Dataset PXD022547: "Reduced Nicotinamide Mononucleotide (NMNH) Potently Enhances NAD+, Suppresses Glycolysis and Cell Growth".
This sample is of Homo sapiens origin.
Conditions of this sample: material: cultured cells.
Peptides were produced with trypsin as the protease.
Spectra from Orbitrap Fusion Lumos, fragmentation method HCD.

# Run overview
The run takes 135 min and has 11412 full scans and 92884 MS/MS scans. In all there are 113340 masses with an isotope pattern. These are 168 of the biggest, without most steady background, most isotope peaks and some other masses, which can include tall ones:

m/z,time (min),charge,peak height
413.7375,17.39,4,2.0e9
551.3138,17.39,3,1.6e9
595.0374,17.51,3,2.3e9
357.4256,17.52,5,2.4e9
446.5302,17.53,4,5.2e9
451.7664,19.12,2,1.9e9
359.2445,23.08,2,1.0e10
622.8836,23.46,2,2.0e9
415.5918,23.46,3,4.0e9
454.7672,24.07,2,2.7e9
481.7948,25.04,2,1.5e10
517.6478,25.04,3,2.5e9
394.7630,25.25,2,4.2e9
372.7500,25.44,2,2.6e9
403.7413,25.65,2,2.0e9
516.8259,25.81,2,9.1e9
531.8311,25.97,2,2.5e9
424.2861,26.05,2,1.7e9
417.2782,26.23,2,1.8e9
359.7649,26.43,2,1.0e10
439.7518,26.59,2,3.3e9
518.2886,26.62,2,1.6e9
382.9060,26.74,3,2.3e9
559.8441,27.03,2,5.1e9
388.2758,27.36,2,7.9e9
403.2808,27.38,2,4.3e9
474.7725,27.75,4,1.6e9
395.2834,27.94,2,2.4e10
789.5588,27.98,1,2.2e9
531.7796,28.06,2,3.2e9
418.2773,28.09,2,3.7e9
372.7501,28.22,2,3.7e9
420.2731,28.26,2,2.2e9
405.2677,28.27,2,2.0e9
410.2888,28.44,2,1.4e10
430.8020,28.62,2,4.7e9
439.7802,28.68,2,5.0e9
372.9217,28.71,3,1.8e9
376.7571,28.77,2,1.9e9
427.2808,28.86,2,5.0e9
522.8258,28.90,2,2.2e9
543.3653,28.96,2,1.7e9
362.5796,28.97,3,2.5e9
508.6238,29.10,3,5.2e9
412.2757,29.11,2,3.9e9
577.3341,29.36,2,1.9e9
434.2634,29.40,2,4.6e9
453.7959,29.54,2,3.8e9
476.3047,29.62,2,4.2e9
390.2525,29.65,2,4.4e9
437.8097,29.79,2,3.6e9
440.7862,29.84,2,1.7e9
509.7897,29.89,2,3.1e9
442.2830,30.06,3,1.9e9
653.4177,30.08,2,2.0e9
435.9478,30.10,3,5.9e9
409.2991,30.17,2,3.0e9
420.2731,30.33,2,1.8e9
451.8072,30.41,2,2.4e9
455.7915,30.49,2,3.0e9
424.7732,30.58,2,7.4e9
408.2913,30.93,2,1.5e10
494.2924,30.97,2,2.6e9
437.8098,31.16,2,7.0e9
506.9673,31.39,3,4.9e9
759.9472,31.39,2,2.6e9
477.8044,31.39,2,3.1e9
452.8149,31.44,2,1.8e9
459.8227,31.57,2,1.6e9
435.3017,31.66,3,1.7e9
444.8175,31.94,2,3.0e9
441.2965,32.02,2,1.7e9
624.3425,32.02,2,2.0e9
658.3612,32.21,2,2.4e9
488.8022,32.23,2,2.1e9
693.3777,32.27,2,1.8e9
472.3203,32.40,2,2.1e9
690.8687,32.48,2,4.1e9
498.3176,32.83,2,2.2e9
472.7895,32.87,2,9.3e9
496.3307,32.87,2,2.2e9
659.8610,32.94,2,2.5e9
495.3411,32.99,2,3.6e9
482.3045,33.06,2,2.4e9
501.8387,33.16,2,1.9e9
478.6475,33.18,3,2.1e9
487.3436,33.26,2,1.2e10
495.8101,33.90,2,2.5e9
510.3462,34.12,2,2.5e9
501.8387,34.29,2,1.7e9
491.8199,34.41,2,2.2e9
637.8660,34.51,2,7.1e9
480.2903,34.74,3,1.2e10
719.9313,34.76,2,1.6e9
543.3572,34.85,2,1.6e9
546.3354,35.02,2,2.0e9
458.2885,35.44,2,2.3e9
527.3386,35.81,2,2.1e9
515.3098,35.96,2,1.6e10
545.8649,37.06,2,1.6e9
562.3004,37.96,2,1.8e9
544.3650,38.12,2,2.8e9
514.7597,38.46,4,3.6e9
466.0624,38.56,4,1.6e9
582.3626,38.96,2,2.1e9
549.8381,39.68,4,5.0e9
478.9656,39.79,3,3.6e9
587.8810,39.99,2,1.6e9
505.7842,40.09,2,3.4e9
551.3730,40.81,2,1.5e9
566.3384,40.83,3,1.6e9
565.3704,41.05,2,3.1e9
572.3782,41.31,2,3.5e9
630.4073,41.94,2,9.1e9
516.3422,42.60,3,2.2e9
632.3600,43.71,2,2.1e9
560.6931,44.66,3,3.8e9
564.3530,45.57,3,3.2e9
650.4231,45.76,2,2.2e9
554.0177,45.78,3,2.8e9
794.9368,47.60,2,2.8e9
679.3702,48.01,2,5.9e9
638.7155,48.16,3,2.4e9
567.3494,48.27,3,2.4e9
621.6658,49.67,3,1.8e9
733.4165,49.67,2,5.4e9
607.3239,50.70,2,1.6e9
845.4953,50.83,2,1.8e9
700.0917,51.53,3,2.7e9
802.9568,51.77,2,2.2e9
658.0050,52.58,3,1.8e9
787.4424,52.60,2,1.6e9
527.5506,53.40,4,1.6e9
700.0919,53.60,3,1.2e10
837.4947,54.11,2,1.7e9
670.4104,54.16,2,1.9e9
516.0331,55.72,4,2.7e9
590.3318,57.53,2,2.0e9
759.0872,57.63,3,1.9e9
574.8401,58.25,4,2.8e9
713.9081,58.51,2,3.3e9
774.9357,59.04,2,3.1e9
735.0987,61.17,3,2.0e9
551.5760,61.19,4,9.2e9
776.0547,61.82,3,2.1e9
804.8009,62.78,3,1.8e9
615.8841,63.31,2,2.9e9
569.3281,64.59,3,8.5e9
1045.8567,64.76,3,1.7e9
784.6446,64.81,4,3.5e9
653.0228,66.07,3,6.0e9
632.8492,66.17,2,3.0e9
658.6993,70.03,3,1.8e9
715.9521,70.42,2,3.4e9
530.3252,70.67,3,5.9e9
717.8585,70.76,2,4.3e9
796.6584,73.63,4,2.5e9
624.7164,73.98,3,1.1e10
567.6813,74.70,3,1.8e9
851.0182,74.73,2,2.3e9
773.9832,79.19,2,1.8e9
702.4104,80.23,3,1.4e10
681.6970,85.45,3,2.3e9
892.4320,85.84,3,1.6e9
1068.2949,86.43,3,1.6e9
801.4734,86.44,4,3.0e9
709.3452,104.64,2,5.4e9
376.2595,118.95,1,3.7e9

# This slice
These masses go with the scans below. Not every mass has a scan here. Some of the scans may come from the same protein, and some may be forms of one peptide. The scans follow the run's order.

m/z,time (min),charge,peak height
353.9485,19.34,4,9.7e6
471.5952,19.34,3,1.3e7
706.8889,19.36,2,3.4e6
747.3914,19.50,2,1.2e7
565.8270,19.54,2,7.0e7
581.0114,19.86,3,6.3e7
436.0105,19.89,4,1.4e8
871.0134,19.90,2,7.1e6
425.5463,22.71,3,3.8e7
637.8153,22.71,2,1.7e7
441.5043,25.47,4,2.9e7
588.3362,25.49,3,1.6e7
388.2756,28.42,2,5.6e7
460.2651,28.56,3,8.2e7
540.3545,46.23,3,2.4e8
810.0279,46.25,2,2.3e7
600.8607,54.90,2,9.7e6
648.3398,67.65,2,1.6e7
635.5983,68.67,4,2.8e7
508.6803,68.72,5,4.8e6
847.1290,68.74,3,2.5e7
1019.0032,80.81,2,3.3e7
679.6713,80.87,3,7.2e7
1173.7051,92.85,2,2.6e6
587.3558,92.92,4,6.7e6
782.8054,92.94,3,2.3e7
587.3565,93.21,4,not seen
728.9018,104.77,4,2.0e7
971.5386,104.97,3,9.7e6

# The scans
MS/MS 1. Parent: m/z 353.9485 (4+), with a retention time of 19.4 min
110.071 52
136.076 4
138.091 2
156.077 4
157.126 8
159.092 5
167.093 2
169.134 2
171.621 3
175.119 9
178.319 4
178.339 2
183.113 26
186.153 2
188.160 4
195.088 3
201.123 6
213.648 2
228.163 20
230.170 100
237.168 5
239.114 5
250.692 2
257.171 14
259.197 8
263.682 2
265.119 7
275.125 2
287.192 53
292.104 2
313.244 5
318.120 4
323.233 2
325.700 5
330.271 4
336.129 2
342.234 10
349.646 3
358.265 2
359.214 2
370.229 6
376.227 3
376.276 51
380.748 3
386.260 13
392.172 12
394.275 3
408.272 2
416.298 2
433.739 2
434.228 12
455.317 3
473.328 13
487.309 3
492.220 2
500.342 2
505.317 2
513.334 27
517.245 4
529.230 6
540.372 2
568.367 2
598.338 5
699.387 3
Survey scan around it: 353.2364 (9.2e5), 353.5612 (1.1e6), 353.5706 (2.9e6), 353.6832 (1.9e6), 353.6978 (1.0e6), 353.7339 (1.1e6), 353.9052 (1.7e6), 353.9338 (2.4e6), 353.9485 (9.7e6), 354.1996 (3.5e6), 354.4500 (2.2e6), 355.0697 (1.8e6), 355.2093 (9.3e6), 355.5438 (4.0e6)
Explained peaks:
immonium H 110.071
whole tag 230.170
y2^2+ 257.171
a1 259.197
b1 287.192
y3^2+ 325.700
y1-18 358.265
b2-64 370.229
y4^2+ 376.227
y1 376.276
y5^2+ 433.739
b2 434.228
y2 513.334
b4-64 598.338
b5-64 699.387
Candidate sequences: {"[TMT6plex]-GM[Oxidation]LDTHHK[TMT6plex]": "high, 99%"}
Source protein: Eukaryotic translation initiation factor 5 (EIF5, P55010)

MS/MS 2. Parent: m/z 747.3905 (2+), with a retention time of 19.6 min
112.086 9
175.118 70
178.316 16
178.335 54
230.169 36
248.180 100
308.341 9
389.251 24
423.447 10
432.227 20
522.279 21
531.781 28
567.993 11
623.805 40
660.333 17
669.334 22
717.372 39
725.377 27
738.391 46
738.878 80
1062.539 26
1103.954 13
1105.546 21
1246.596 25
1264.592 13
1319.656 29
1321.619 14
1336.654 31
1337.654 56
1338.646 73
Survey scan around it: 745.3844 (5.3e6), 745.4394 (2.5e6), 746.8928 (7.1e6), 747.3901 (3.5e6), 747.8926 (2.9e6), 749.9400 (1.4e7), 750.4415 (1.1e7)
Explained peaks: no ion series assigned
Candidate sequences: unassigned

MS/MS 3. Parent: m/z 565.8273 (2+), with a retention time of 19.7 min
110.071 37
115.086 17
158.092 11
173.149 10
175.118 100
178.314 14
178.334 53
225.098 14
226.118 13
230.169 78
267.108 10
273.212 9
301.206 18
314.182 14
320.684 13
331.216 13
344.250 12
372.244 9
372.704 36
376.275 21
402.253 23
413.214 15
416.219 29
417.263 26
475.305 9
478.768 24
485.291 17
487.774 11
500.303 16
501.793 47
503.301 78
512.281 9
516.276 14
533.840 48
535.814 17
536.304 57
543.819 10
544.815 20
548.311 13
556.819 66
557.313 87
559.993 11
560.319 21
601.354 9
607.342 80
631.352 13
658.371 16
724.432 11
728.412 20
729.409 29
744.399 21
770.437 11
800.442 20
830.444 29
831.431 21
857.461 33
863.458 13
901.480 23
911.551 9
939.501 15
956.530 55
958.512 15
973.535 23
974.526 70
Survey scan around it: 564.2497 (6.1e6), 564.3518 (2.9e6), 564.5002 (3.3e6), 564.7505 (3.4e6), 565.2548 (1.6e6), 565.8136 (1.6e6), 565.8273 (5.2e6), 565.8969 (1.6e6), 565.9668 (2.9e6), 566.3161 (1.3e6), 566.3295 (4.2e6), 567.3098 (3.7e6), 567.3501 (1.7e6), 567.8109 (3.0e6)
Explained peaks:
y1-17 158.092
y1 175.118
whole tag 230.169
a1 273.212
b1 301.206
y3-17 314.182
a2 344.250
b2 372.244
b3 500.303
precursor-18^2+ 556.819
precursor-17^2+ 557.313
b4 601.354
y7 631.352
b5 658.371
b6 729.409
b7 800.442
y9 830.444
b8 857.461
b9-17 939.501
b9 956.530
Candidate sequences: {"[TMT6plex]-AAQTGAAGVR": "high, 99%"}
Source protein: Centromere-associated protein E (CENPE, Q02224)

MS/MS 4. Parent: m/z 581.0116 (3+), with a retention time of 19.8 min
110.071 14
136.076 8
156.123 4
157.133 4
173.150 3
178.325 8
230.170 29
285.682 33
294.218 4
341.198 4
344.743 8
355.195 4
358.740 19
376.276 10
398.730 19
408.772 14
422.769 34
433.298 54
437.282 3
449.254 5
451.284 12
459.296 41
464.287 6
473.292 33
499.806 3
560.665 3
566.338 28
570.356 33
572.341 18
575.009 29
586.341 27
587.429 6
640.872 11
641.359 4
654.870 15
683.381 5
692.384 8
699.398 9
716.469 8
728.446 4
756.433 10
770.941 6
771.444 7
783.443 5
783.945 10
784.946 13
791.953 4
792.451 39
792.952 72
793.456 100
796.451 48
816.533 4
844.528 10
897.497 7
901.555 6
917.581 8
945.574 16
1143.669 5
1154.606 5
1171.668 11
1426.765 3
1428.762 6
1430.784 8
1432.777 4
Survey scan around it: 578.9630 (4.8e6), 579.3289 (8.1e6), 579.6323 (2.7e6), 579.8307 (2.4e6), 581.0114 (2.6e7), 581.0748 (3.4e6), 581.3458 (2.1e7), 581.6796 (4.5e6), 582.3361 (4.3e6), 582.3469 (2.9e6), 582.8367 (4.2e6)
Explained peaks:
immonium H 110.071
whole tag 230.170
y3^2+ 285.682
b1^2+ 294.218
y4-18^2+ 341.198
b2^2+ 358.740
y1 376.276
y5^2+ 398.730
b3^2+ 422.769
y2 433.298
y6^2+ 449.254
b4-18^2+ 464.287
b4^2+ 473.292
y3 570.356
precursor-18^3+ 575.009
b6^2+ 586.341
b1 587.429
b7^2+ 654.870
b8^2+ 683.381
y4 699.398
b2 716.469
y5 796.451
a3 816.533
b3 844.528
y6 897.497
a4 917.581
b4 945.574
y8 1154.606
b6 1171.668
Candidate sequences: {"[TMT6plex]-K[TMT6plex]EQTPEHGK[TMT6plex]": "high, 99%"}
Source protein: Ribosomal L1 domain-containing protein 1 (RSL1D1, O76021)

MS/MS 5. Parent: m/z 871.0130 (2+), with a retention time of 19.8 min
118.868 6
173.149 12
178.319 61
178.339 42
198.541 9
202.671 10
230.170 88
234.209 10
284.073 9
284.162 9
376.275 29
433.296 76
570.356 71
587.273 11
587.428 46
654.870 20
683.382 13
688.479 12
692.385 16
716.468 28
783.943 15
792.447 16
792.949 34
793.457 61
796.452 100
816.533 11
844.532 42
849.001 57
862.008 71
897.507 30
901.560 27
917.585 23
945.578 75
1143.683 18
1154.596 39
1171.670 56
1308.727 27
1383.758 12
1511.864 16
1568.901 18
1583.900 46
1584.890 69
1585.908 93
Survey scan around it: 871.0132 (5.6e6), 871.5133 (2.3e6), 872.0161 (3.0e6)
The same neutral mass as scan 4, at another charge and at about the same time. Recurring here: that scan's b7^2+, b8^2+, y1, y2, y3, y5, y6 and y8.
Explained peaks:
whole tag 230.170
y1 376.275
y2 433.296
y3 570.356
b1 587.428
b7^2+ 654.870
b8^2+ 683.382
a2 688.479
b2 716.468
y5 796.452
a3 816.533
b3 844.532
precursor-18^2+ 862.008
y6 897.507
a4 917.585
b4 945.578
a6 1143.683
y8 1154.596
b6 1171.670
b7 1308.727
Candidate sequences: {"[TMT6plex]-K[TMT6plex]EQTPEHGK[TMT6plex]": "high, 99%"}
Source protein: Ribosomal L1 domain-containing protein 1 (RSL1D1, O76021)

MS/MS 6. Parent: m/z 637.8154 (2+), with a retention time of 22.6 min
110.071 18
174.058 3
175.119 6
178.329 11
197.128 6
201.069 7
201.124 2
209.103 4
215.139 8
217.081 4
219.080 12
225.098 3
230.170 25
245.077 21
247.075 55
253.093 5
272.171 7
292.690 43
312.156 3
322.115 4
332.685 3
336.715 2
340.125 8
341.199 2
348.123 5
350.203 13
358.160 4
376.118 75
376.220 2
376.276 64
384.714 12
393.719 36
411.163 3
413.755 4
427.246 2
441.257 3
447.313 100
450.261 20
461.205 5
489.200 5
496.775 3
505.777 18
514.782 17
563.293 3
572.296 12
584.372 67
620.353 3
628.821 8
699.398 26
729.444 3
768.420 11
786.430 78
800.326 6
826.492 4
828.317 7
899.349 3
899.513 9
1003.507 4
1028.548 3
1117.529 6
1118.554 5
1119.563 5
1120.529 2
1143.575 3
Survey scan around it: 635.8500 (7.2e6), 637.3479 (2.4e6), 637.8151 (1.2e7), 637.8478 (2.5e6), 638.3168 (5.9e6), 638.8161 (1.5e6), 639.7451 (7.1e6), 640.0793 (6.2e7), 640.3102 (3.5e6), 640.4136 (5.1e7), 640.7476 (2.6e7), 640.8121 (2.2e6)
Explained peaks:
immonium H 110.071
internal IS 201.124
internal HA 209.103
internal DE-28 217.081
a2 219.080
internal DH-28 225.098
whole tag 230.170
internal DE 245.077
b2 247.075
internal DH 253.093
internal SDH-18 322.115
internal SDH 340.125
y4-18^2+ 341.199
a3 348.123
y4^2+ 350.203
internal DEI 358.160
b3 376.118
y1 376.276
y5-18^2+ 384.714
y5^2+ 393.719
internal SDHA 411.163
y6-18^2+ 441.257
y2 447.313
y6^2+ 450.261
a4 461.205
b4 489.200
y7-18^2+ 505.777
y7^2+ 514.782
y8-18^2+ 563.293
y8^2+ 572.296
y3 584.372
y4 699.398
y5-18 768.420
y5 786.430
a7 800.326
b7 828.317
b8 899.349
y6 899.513
y7 1028.548
y8 1143.575
Candidate sequences: {"MDEISDHAK[TMT6plex]": "high, 99%"}
Source protein: Eukaryotic translation initiation factor 5 (EIF5, P55010)

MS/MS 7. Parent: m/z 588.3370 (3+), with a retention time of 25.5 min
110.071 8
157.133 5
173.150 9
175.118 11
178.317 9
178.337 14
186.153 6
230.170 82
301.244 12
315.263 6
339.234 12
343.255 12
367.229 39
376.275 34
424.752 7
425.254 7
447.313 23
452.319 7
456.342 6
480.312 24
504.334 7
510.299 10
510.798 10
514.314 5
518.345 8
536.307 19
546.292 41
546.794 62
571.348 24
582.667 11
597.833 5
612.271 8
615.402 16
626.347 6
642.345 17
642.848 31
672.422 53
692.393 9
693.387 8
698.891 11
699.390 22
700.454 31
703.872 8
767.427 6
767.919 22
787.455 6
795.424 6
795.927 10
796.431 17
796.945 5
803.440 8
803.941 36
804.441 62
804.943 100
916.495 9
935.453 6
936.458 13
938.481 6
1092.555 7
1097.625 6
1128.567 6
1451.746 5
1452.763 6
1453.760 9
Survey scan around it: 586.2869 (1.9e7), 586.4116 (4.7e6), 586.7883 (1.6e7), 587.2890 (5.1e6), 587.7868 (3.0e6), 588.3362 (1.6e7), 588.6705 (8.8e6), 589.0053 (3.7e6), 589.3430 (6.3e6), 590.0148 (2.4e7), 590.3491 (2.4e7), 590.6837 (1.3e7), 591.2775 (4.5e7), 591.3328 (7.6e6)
Explained peaks:
immonium H 110.071
whole tag 230.170
a1 339.234
b1 367.229
y1 376.275
b5^2+ 424.752
b5^2+ isotope 425.254
y2 447.313
a2 452.319
b2 480.312
y3 518.345
y8^2+ 536.307
b7^2+ 546.292
precursor-17^3+ 582.667
internal PDRQD 612.271
y4 615.402
y10^2+ 642.345
y5 672.422
b4 692.393
y11^2+ 698.891
y6 787.455
Candidate sequences: {"[TMT6plex]-HLPDRQDGPAAK[TMT6plex]": "high, 99%"}
Source protein: G-patch domain and KOW motifs-containing protein (GPKOW, Q92917)

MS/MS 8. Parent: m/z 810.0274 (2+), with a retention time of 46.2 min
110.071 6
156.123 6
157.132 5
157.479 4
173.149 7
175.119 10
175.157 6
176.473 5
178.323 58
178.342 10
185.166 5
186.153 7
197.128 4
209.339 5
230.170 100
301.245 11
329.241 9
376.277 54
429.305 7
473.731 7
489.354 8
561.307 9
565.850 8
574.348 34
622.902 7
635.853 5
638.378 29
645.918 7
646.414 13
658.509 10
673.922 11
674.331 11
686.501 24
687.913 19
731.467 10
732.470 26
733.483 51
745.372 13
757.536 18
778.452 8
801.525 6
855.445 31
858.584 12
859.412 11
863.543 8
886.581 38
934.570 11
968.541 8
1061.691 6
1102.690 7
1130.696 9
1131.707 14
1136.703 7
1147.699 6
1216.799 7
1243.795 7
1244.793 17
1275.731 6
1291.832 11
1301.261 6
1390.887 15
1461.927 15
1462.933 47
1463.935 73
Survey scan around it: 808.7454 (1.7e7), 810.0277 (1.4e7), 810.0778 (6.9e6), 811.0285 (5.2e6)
Explained peaks:
whole tag 230.170
a1 301.245
b1 329.241
y1 376.277
y2 489.354
b6^2+ 565.850
y7^2+ 645.918
a2 658.509
b2 686.501
y4 733.483
b3 757.536
precursor-17^2+ 801.525
a4 858.584
b4 886.581
b6 1130.696
b7 1243.795
Candidate sequences: {"[TMT6plex]-VK[TMT6plex]AEPFIK[TMT6plex]": "fairly high, 95%"}
Source protein: Eukaryotic translation initiation factor 5 (EIF5, P55010)

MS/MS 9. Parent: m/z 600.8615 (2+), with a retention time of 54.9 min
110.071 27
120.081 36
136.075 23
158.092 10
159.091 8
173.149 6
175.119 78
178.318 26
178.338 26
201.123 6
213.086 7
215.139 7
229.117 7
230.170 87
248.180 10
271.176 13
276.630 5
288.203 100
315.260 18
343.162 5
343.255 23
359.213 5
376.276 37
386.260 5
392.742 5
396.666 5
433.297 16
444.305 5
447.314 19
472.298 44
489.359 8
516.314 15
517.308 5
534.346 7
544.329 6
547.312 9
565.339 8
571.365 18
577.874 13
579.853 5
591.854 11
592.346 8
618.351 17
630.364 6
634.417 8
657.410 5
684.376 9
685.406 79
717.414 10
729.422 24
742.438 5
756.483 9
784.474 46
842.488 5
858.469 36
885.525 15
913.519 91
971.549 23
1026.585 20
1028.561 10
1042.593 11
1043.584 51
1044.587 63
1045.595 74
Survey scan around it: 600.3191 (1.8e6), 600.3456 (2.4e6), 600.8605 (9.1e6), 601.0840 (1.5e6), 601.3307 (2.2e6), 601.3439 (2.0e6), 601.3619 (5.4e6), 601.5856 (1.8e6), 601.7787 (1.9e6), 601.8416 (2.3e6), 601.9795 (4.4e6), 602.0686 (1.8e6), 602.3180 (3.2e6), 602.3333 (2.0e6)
Explained peaks:
y1-17 158.092
y1 175.119
internal EV-28 201.123
internal EV 229.117
whole tag 230.170
y2-17 271.176
y2 288.203
a1 315.260
internal EVN 343.162
b1 343.255
a2 444.305
b2 472.298
y4 516.314
b3 571.365
precursor-18^2+ 591.854
precursor-17^2+ 592.346
y5 630.364
a4 657.410
b4 685.406
y6 729.422
a5 756.483
b5 784.474
y7 858.469
a6 885.525
b6 913.519
Candidate sequences: {"[TMT6plex]-IEVNVELR": "high, 99%"}
Source protein: Importin subunit alpha-1 (KPNA2, P52292)

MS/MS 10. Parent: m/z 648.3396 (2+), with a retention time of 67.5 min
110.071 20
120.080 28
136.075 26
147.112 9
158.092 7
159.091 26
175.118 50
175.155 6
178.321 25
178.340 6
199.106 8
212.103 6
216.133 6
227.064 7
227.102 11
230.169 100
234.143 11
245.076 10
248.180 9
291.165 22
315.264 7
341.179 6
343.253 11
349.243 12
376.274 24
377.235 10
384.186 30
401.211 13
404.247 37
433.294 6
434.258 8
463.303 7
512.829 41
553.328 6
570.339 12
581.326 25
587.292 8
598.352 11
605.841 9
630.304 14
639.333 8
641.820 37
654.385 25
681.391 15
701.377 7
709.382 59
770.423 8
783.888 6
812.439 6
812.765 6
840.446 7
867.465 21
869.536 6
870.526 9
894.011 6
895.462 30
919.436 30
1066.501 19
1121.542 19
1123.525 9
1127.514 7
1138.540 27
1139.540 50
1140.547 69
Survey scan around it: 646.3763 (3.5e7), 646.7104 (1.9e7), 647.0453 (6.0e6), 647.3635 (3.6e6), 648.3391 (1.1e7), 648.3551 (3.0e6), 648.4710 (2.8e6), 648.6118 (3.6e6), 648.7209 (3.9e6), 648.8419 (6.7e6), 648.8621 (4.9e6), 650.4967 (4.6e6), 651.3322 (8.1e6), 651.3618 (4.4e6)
Explained peaks:
immonium F 120.080
y1-17 158.092
immonium W 159.091
y1 175.118
whole tag 230.169
a1 349.243
b1 377.235
y3-17 384.186
y3 401.211
b2 434.258
a3 553.328
b3 581.326
y4 587.292
precursor-18^2+ 639.333
a4 681.391
b4 709.382
a5 867.465
b5 895.462
y7 919.436
Candidate sequences: {"[TMT6plex]-FGFQWPER": "high, 99%"}
Source protein: Frizzled-7 (FZD7, O75084) (or a close relative)

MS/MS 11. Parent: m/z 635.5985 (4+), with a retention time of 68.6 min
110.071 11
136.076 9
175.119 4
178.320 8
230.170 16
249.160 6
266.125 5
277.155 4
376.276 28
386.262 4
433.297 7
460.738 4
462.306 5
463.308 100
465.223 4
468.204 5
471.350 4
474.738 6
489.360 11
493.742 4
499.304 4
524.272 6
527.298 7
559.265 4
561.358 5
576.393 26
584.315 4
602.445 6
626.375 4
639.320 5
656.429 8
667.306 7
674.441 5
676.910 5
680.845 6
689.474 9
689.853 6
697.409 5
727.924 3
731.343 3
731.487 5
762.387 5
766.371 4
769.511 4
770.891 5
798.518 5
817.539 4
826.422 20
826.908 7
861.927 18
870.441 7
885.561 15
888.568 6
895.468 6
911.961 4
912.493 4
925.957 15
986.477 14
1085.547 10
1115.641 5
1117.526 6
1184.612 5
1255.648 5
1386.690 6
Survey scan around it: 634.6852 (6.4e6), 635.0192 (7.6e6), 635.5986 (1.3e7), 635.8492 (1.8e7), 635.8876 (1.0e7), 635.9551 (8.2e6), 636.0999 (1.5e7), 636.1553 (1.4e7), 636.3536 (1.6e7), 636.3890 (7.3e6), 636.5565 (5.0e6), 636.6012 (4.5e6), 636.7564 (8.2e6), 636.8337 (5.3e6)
Explained peaks:
immonium H 110.071
immonium Y 136.076
whole tag 230.170
a2 249.160
internal HQ 266.125
b2 277.155
y1 376.276
y2 463.308
internal HQAQ 465.223
internal AMHQ 468.204
b8^2+ 493.742
a4 499.304
b4 527.298
y3 576.393
b5 584.315
y4 689.474
b6 697.409
y11^2+ 727.924
b13^2+ 762.387
y5 817.539
b15^2+ 861.927
y6 888.568
b16^2+ 925.957
b8 986.477
b9 1085.547
b10 1184.612
b11 1255.648
b12 1386.690
Candidate sequences: {"YLLHGLEC[Carbamidomethyl]VVAMHQAQLISK[TMT6plex]": "high, 99%"}
Source protein: Eukaryotic translation initiation factor 5 (EIF5, P55010)

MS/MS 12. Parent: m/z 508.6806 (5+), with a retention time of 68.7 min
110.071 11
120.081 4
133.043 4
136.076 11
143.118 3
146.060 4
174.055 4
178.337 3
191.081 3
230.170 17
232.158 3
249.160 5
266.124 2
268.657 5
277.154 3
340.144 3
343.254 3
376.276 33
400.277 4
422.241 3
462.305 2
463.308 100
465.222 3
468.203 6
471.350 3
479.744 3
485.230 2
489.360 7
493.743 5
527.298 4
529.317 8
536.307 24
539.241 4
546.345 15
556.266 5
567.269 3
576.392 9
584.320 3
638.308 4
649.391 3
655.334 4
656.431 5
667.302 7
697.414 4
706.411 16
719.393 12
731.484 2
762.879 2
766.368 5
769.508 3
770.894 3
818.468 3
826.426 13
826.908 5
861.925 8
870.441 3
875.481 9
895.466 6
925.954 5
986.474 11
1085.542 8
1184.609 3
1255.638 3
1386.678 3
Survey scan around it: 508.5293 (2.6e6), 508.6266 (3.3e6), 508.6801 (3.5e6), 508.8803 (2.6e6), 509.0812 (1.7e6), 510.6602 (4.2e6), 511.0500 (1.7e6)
Same neutral mass as scan 11, in a different charge state and at about the same time. Recurring here: scan 11's b10, b11, b12, b15^2+, b16^2+, y1, y2 and y3.
Explained peaks:
immonium H 110.071
immonium C(cam) 133.043
immonium Y 136.076
whole tag 230.170
y2^2+ 232.158
a2 249.160
internal HQ 266.124
b2 277.154
internal AMH 340.144
y1 376.276
y2 463.308
internal HQAQ 465.222
internal AMHQ 468.203
b8^2+ 493.743
b4 527.298
y3 576.392
b5 584.320
b17^3+ 655.334
b15^2+ 861.925
b16^2+ 925.954
b8 986.474
b9 1085.542
b10 1184.609
b11 1255.638
b12 1386.678
Candidate sequences: {"YLLHGLEC[Carbamidomethyl]VVAMHQAQLISK[TMT6plex]": "high, 99%"}
Source protein: Eukaryotic translation initiation factor 5 (EIF5, P55010)

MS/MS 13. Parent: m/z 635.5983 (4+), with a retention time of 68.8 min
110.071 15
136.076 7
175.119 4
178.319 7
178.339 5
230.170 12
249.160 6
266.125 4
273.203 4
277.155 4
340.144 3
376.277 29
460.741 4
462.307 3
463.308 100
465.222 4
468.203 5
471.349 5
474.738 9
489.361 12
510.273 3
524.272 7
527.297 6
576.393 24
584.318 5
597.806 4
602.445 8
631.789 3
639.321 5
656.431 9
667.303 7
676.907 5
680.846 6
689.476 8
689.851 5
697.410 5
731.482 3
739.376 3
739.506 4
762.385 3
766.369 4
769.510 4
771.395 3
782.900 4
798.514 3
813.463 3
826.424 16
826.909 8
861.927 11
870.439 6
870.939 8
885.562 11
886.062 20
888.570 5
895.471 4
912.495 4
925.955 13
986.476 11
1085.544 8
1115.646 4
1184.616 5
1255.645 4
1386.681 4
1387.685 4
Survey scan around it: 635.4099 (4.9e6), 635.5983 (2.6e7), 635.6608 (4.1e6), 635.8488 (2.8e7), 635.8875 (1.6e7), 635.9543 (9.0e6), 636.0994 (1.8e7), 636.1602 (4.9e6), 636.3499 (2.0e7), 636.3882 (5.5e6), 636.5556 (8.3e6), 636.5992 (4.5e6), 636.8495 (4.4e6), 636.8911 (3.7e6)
The same precursor as scan 11 and at about the same time. The peaks in common include that scan's b13^2+, b15^2+, b16^2+, y1, y2, y3, y4 and y6.
Explained peaks:
immonium H 110.071
immonium Y 136.076
whole tag 230.170
a2 249.160
internal HQ 266.125
b2 277.155
internal AMH 340.144
y1 376.277
y2 463.308
internal HQAQ 465.222
internal AMHQ 468.203
b4 527.297
y3 576.393
b5 584.318
y4 689.476
b6 697.410
b13^2+ 762.385
b15^2+ 861.927
y6 888.570
b16^2+ 925.955
b8 986.476
b9 1085.544
b10 1184.616
b11 1255.645
b12 1386.681
b12 isotope 1387.685
Candidate sequences: {"YLLHGLEC[Carbamidomethyl]VVAMHQAQLISK[TMT6plex]": "high, 99%"}
Source protein: Eukaryotic translation initiation factor 5 (EIF5, P55010)

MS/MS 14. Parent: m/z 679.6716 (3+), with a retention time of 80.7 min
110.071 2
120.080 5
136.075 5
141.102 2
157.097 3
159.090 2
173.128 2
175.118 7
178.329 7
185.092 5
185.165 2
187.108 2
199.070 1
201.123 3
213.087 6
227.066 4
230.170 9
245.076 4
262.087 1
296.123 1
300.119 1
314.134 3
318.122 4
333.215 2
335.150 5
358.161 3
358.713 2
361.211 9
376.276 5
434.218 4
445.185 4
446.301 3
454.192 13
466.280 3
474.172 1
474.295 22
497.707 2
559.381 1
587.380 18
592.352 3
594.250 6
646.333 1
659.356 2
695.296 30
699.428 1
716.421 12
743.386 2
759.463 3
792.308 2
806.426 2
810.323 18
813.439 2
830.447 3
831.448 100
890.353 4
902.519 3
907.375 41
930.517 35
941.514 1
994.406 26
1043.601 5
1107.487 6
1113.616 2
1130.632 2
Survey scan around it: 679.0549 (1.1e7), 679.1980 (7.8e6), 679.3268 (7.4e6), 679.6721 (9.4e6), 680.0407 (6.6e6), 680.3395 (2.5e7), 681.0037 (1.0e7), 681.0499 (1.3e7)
Explained peaks:
internal SP-28 157.097
internal LS-28 173.128
y1 175.118
internal SP 185.092
internal LS 201.123
internal PD 213.087
internal ED-18 227.066
whole tag 230.170
internal ED 245.076
internal TC[Carbamidomethyl] 262.087
internal PDT-18 296.123
internal SPD 300.119
internal PDT 314.134
y2-17 318.122
a1 333.215
y2 335.150
internal IED 358.161
b1 361.211
y3 434.218
y7-18^2+ 445.185
a2 446.301
y7^2+ 454.192
b2 474.295
y8^2+ 497.707
a3 559.381
b3 587.380
y4 594.250
y5 695.296
b4 716.421
y6-18 792.308
y6 810.323
b5-18 813.439
b5 831.448
y7-17 890.353
a6 902.519
y7 907.375
b6 930.517
y8 994.406
b7 1043.601
y9 1107.487
b8 1130.632
Candidate sequences: {"[TMT6plex]-MIIEDVLSPDTC[Carbamidomethyl]VC[Carbamidomethyl]R": "high, 99%"}
Source protein: G-patch domain and KOW motifs-containing protein (GPKOW, Q92917)

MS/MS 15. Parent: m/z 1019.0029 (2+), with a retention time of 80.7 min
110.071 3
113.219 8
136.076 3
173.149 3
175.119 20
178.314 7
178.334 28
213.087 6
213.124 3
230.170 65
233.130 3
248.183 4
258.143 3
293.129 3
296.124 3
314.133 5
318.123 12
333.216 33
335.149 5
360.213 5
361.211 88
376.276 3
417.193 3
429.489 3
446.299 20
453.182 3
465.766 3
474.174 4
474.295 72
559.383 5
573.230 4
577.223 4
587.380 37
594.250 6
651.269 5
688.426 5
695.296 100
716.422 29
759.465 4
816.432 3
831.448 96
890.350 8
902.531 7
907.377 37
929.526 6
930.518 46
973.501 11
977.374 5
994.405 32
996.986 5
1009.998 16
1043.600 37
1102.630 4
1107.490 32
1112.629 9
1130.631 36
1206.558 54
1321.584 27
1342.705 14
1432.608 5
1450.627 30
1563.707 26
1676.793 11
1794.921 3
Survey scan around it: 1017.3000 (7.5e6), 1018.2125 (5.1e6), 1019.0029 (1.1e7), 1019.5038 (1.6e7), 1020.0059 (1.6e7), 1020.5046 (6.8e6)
The same neutral mass as scan 14, in a different charge state and at about the same time. The peaks in common include scan 14's b8, y1, y2, y4, y5, y7, y8 and y9.
Explained peaks:
y1 175.119
internal PD 213.087
whole tag 230.170
internal PDT-18 296.124
internal PDT 314.133
y2-17 318.123
a1 333.216
y2 335.149
b1 361.211
y3-17 417.193
a2 446.299
b2 474.295
a3 559.383
internal PDTC[Carbamidomethyl]V 573.230
y4-17 577.223
b3 587.380
y4 594.250
a4 688.426
y5 695.296
b4 716.422
b5 831.448
y7-17 890.350
y7 907.377
b6 930.518
y8-17 977.374
y8 994.405
precursor-18^2+ 1009.998
b7 1043.600
a8 1102.630
y9 1107.490
b8-18 1112.629
b8 1130.631
y10 1206.558
y11 1321.584
b10 1342.705
y12-18 1432.608
y12 1450.627
y13 1563.707
y14 1676.793
Candidate sequences: {"[TMT6plex]-MIIEDVLSPDTC[Carbamidomethyl]VC[Carbamidomethyl]R": "high, 99%"}
Source protein: G-patch domain and KOW motifs-containing protein (GPKOW, Q92917)

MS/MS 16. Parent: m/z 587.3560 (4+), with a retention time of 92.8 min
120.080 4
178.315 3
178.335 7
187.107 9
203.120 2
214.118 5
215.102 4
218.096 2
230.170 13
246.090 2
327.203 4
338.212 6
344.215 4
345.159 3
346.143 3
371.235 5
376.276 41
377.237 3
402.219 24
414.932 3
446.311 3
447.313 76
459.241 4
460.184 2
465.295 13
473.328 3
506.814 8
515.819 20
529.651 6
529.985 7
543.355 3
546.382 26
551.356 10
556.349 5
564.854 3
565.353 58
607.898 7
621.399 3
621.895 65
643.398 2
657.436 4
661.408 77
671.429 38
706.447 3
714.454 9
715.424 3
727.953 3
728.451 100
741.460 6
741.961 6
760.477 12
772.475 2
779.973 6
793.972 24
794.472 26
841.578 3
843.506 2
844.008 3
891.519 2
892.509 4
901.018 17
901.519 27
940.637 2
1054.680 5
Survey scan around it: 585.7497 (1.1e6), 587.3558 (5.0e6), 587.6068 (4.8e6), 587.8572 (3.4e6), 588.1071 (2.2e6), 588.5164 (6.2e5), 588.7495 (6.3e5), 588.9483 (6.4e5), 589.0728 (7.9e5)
Explained peaks:
internal VD-28 187.107
internal VN 214.118
internal VD 215.102
internal NM-28 218.096
whole tag 230.170
internal NM 246.090
internal IVN 327.203
internal VNM 345.159
internal MVD 346.143
y1 376.276
b2 402.219
y2 447.313
b3 459.241
internal NMVD 460.184
b5^2+ 465.295
b6-18^2+ 506.814
b6^2+ 515.819
y3 546.382
b7-18^2+ 556.349
b7^2+ 565.353
b8^2+ 621.895
y4-18 643.398
y4 661.408
b9^2+ 671.429
b10^2+ 728.451
y5 760.477
b11^2+ 793.972
b11^2+ isotope 794.472
b12^2+ 843.506
b12^2+ isotope 844.008
y6 891.519
b13-17^2+ 892.509
b13^2+ 901.018
b13^2+ isotope 901.519
Candidate sequences: {"[TMT6plex]-GN[Deamidated]GIK[TMT6plex]TVIVNMVDVAK[TMT6plex]": "high, 98%"}
Source protein: Eukaryotic translation initiation factor 5 (EIF5, P55010)

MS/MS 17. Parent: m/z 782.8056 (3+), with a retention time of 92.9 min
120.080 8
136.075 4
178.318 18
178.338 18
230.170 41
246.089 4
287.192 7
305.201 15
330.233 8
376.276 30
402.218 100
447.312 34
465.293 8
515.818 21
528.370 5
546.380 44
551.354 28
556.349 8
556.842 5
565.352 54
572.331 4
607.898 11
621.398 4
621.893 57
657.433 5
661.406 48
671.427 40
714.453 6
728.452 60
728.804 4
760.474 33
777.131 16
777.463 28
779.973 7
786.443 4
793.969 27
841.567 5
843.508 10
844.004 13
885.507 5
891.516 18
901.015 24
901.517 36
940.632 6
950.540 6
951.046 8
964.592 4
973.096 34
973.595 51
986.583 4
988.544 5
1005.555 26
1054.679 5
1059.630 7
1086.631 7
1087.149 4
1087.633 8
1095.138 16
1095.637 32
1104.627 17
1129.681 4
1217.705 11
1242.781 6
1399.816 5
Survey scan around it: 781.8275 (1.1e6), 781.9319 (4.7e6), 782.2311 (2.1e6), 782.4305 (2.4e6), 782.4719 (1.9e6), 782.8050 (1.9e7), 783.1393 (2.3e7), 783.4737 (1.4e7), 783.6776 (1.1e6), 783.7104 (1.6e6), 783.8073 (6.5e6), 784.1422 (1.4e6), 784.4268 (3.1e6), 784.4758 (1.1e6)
Same neutral mass as scan 16, in a different charge state and at about the same time. Shared peaks include that scan's b12^2+, b13^2+, y1, y2, y3, y4, y5 and y6.
Explained peaks:
whole tag 230.170
internal NM 246.089
b1 287.192
y1 376.276
b2 402.218
y2 447.312
b5^2+ 465.293
b6^2+ 515.818
y3-18 528.370
y3 546.380
b7-18^2+ 556.349
b7-17^2+ 556.842
b7^2+ 565.352
b8^2+ 621.893
y4 661.406
b9^2+ 671.427
b10^2+ 728.452
y5 760.474
precursor-17^3+ 777.131
precursor-17^3+ isotope 777.463
b11^2+ 793.969
b12^2+ 843.508
b12^2+ isotope 844.004
y6 891.516
b13^2+ 901.015
b13^2+ isotope 901.517
y14-17^2+ 964.592
y14^2+ 973.096
y14^2+ isotope 973.595
y7 1005.555
y8 1104.627
y9 1217.705
b8 1242.781
y11-18 1399.816
Candidate sequences: {"[TMT6plex]-GN[Deamidated]GIK[TMT6plex]TVIVNMVDVAK[TMT6plex]": "high, 99%"}
Source protein: Eukaryotic translation initiation factor 5 (EIF5, P55010)

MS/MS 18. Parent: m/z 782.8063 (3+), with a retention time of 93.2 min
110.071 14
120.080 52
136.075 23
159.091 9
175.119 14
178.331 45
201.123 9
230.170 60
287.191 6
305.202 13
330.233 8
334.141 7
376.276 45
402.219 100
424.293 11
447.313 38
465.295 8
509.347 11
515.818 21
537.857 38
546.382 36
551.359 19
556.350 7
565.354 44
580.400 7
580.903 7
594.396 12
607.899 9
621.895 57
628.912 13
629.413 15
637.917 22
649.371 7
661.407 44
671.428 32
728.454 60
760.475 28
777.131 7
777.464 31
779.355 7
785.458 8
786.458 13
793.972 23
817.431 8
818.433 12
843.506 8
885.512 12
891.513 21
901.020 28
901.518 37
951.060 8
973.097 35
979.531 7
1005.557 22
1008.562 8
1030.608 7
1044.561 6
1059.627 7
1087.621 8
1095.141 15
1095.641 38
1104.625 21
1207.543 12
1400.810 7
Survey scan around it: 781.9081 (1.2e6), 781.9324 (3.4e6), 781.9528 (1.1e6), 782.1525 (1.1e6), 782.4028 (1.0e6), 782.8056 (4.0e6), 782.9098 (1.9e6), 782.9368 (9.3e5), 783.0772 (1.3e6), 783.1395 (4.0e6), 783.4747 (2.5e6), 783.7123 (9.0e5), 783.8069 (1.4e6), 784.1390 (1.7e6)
Same precursor as scan 17 and at about the same time. Recurring here: scan 17's y2, y3, y4, y5, y6, y7, y8 and y14^2+.
Explained peaks:
internal TV 201.123
whole tag 230.170
b1 287.191
y1 376.276
b2 402.219
y2 447.313
b5^2+ 465.295
b6^2+ 515.818
y3 546.382
b7-18^2+ 556.350
b7^2+ 565.354
b8^2+ 621.895
y4 661.407
b9^2+ 671.428
b10^2+ 728.454
y5 760.475
precursor-17^3+ 777.131
b11-17^2+ 785.458
b11^2+ 793.972
b12^2+ 843.506
y6 891.513
b13^2+ 901.020
b13^2+ isotope 901.518
y14^2+ 973.097
y7 1005.557
y15^2+ 1030.608
y8 1104.625
y11-17 1400.810
Candidate sequences: {"[TMT6plex]-GN[Deamidated]GIK[TMT6plex]TVIVNMVDVAK[TMT6plex]": "high, 99%"}
Source protein: Eukaryotic translation initiation factor 5 (EIF5, P55010)

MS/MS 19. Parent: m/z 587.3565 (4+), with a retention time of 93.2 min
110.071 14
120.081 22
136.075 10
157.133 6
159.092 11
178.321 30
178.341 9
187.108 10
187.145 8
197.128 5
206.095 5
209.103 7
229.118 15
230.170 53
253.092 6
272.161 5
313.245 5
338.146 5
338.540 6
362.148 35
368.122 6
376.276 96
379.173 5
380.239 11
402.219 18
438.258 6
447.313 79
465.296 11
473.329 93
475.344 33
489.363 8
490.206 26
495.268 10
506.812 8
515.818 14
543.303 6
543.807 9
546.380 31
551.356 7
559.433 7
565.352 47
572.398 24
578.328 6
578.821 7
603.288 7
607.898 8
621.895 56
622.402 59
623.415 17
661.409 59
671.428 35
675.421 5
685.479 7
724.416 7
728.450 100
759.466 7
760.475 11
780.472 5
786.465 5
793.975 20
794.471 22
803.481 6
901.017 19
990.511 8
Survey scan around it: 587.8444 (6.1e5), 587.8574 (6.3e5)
The same neutral mass as scan 18, at another charge and at about the same time. Shared peaks include that scan's b10^2+, b11^2+, b13^2+, y1, y2, y3, y4 and y5.
Explained peaks:
whole tag 230.170
y1 376.276
b2 402.219
y2 447.313
b5^2+ 465.296
b6-18^2+ 506.812
b6^2+ 515.818
y8-18^2+ 543.807
y3 546.380
b7^2+ 565.352
internal IK[TMT6plex]T 572.398
b8^2+ 621.895
b8^2+ isotope 622.402
y4 661.409
b9^2+ 671.428
b10^2+ 728.450
y5 760.475
b11^2+ 793.975
b11^2+ isotope 794.471
b13^2+ 901.017
Candidate sequences: {"[TMT6plex]-GN[Deamidated]GIK[TMT6plex]TVIVNMVDVAK[TMT6plex]": "high, 98%"}
Source protein: Eukaryotic translation initiation factor 5 (EIF5, P55010)

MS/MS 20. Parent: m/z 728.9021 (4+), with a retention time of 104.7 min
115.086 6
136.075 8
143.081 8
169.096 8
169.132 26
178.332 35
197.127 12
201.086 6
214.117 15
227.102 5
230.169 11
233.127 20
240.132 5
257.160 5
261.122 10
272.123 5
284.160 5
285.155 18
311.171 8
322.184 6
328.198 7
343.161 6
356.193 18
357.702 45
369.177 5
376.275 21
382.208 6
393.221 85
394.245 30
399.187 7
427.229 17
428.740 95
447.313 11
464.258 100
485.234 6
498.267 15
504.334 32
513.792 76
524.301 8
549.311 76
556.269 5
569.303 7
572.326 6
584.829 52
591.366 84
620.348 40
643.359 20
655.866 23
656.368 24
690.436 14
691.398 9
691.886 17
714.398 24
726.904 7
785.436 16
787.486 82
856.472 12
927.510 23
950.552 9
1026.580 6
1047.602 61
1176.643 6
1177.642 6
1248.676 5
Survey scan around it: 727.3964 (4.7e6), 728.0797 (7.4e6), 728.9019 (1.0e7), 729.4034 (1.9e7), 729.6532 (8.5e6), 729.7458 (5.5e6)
Explained peaks:
immonium Y 136.075
internal AAA 214.117
whole tag 230.169
internal AAE 272.123
internal PVS 284.160
internal AAAA 285.155
internal AAAE 343.161
internal AAEP 369.177
y1 376.275
y6^2+ 394.245
y2 447.313
y3 504.334
y8^2+ 524.301
b4 572.326
y4 591.366
b5 643.359
y5 690.436
b6 714.398
b7 785.436
y6 787.486
b8 856.472
b9 927.510
y7 950.552
b10 1026.580
y8 1047.602
y9 1176.643
y9 isotope 1177.642
Candidate sequences: {"[TMT6plex]-EAAAAAAAAVAAAAAAAAAAEPYPVSGAK[TMT6plex]": "high, 99%"}
Source protein: RNA demethylase ALKBH5 (ALKBH5, Q6P6C2)

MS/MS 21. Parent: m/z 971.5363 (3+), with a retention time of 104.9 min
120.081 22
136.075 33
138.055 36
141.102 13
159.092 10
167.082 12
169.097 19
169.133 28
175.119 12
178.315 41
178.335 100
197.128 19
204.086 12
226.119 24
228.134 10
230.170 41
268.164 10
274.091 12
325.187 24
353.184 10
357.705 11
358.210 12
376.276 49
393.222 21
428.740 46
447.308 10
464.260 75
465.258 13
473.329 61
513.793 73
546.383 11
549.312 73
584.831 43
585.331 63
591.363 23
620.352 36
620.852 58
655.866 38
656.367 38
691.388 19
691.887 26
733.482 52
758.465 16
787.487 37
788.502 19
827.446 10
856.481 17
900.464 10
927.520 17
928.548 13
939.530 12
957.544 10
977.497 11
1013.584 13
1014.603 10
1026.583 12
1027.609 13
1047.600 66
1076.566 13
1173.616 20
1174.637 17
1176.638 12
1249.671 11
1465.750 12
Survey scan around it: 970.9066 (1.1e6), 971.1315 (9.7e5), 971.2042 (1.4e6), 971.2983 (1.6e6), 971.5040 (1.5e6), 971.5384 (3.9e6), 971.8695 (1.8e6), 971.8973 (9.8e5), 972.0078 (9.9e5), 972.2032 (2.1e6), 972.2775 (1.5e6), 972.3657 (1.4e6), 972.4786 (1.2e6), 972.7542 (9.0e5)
Same neutral mass as scan 20, in a different charge state and at about the same time. Recurring here: scan 20's b9, b10, y1, y2, y4, y6, y8 and y9.
Explained peaks:
immonium Y 136.075
whole tag 230.170
y1 376.276
y2 447.308
y4 591.363
y6 787.487
b8 856.481
b9 927.520
b10 1026.583
y8 1047.600
y9 1176.638
Candidate sequences: {"[TMT6plex]-EAAAAAAAAVAAAAAAAAAAEPYPVSGAK[TMT6plex]": "fairly high, 90%"}
Source protein: RNA demethylase ALKBH5 (ALKBH5, Q6P6C2)

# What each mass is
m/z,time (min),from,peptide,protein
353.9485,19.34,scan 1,[TMT6plex]-GM[Oxidation]LDTHHK[TMT6plex],EIF5
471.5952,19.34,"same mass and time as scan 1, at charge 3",[TMT6plex]-GM[Oxidation]LDTHHK[TMT6plex],EIF5
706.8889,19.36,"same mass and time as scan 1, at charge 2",[TMT6plex]-GM[Oxidation]LDTHHK[TMT6plex],EIF5
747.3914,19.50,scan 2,unlabelled,-
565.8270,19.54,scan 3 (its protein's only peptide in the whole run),[TMT6plex]-AAQTGAAGVR,CENPE (rests on one peptide)
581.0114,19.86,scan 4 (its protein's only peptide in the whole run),[TMT6plex]-K[TMT6plex]EQTPEHGK[TMT6plex],RSL1D1 (rests on one peptide)
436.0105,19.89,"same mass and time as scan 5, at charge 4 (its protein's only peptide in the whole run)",[TMT6plex]-K[TMT6plex]EQTPEHGK[TMT6plex],RSL1D1 (rests on one peptide)
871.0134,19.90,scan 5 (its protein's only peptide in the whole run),[TMT6plex]-K[TMT6plex]EQTPEHGK[TMT6plex],RSL1D1 (rests on one peptide)
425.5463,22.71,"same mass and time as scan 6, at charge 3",MDEISDHAK[TMT6plex],EIF5
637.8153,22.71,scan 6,MDEISDHAK[TMT6plex],EIF5
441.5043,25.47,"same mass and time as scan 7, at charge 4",[TMT6plex]-HLPDRQDGPAAK[TMT6plex],GPKOW
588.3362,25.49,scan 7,[TMT6plex]-HLPDRQDGPAAK[TMT6plex],GPKOW
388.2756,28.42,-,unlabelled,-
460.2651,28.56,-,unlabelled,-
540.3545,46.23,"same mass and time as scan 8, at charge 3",[TMT6plex]-VK[TMT6plex]AEPFIK[TMT6plex],EIF5
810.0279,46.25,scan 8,[TMT6plex]-VK[TMT6plex]AEPFIK[TMT6plex],EIF5
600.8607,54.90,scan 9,[TMT6plex]-IEVNVELR,KPNA2
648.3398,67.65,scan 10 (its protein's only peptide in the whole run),[TMT6plex]-FGFQWPER,FZD7 (or a close relative) (rests on one peptide)
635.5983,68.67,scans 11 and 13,YLLHGLEC[Carbamidomethyl]VVAMHQAQLISK[TMT6plex],EIF5
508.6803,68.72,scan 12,YLLHGLEC[Carbamidomethyl]VVAMHQAQLISK[TMT6plex],EIF5
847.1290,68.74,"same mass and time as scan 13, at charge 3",YLLHGLEC[Carbamidomethyl]VVAMHQAQLISK[TMT6plex],EIF5
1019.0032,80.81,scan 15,[TMT6plex]-MIIEDVLSPDTC[Carbamidomethyl]VC[Carbamidomethyl]R,GPKOW
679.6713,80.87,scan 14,[TMT6plex]-MIIEDVLSPDTC[Carbamidomethyl]VC[Carbamidomethyl]R,GPKOW
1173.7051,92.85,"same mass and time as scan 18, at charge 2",[TMT6plex]-GN[Deamidated]GIK[TMT6plex]TVIVNMVDVAK[TMT6plex],EIF5
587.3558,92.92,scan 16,[TMT6plex]-GN[Deamidated]GIK[TMT6plex]TVIVNMVDVAK[TMT6plex],EIF5
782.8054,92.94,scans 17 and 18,[TMT6plex]-GN[Deamidated]GIK[TMT6plex]TVIVNMVDVAK[TMT6plex],EIF5
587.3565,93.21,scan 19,[TMT6plex]-GN[Deamidated]GIK[TMT6plex]TVIVNMVDVAK[TMT6plex],EIF5
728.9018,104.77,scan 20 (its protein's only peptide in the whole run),[TMT6plex]-EAAAAAAAAVAAAAAAAAAAEPYPVSGAK[TMT6plex],ALKBH5 (rests on one peptide)
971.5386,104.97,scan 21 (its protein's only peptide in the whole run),[TMT6plex]-EAAAAAAAAVAAAAAAAAAAEPYPVSGAK[TMT6plex],ALKBH5 (rests on one peptide)

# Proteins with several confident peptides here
- Scans 1, 6, 8, 11, 12, 13, 16, 17, 18 and 19: 5 peptides of Eukaryotic translation initiation factor 5 (EIF5, P55010). These scans cover residues 29-44, 129-136, 216-224, 313-332 and 373-380 of its 431 residues.
- Scans 7, 14 and 15: 2 peptides of G-patch domain and KOW motifs-containing protein (GPKOW, Q92917). These scans cover residues 335-346 and 381-395 of its 476 residues.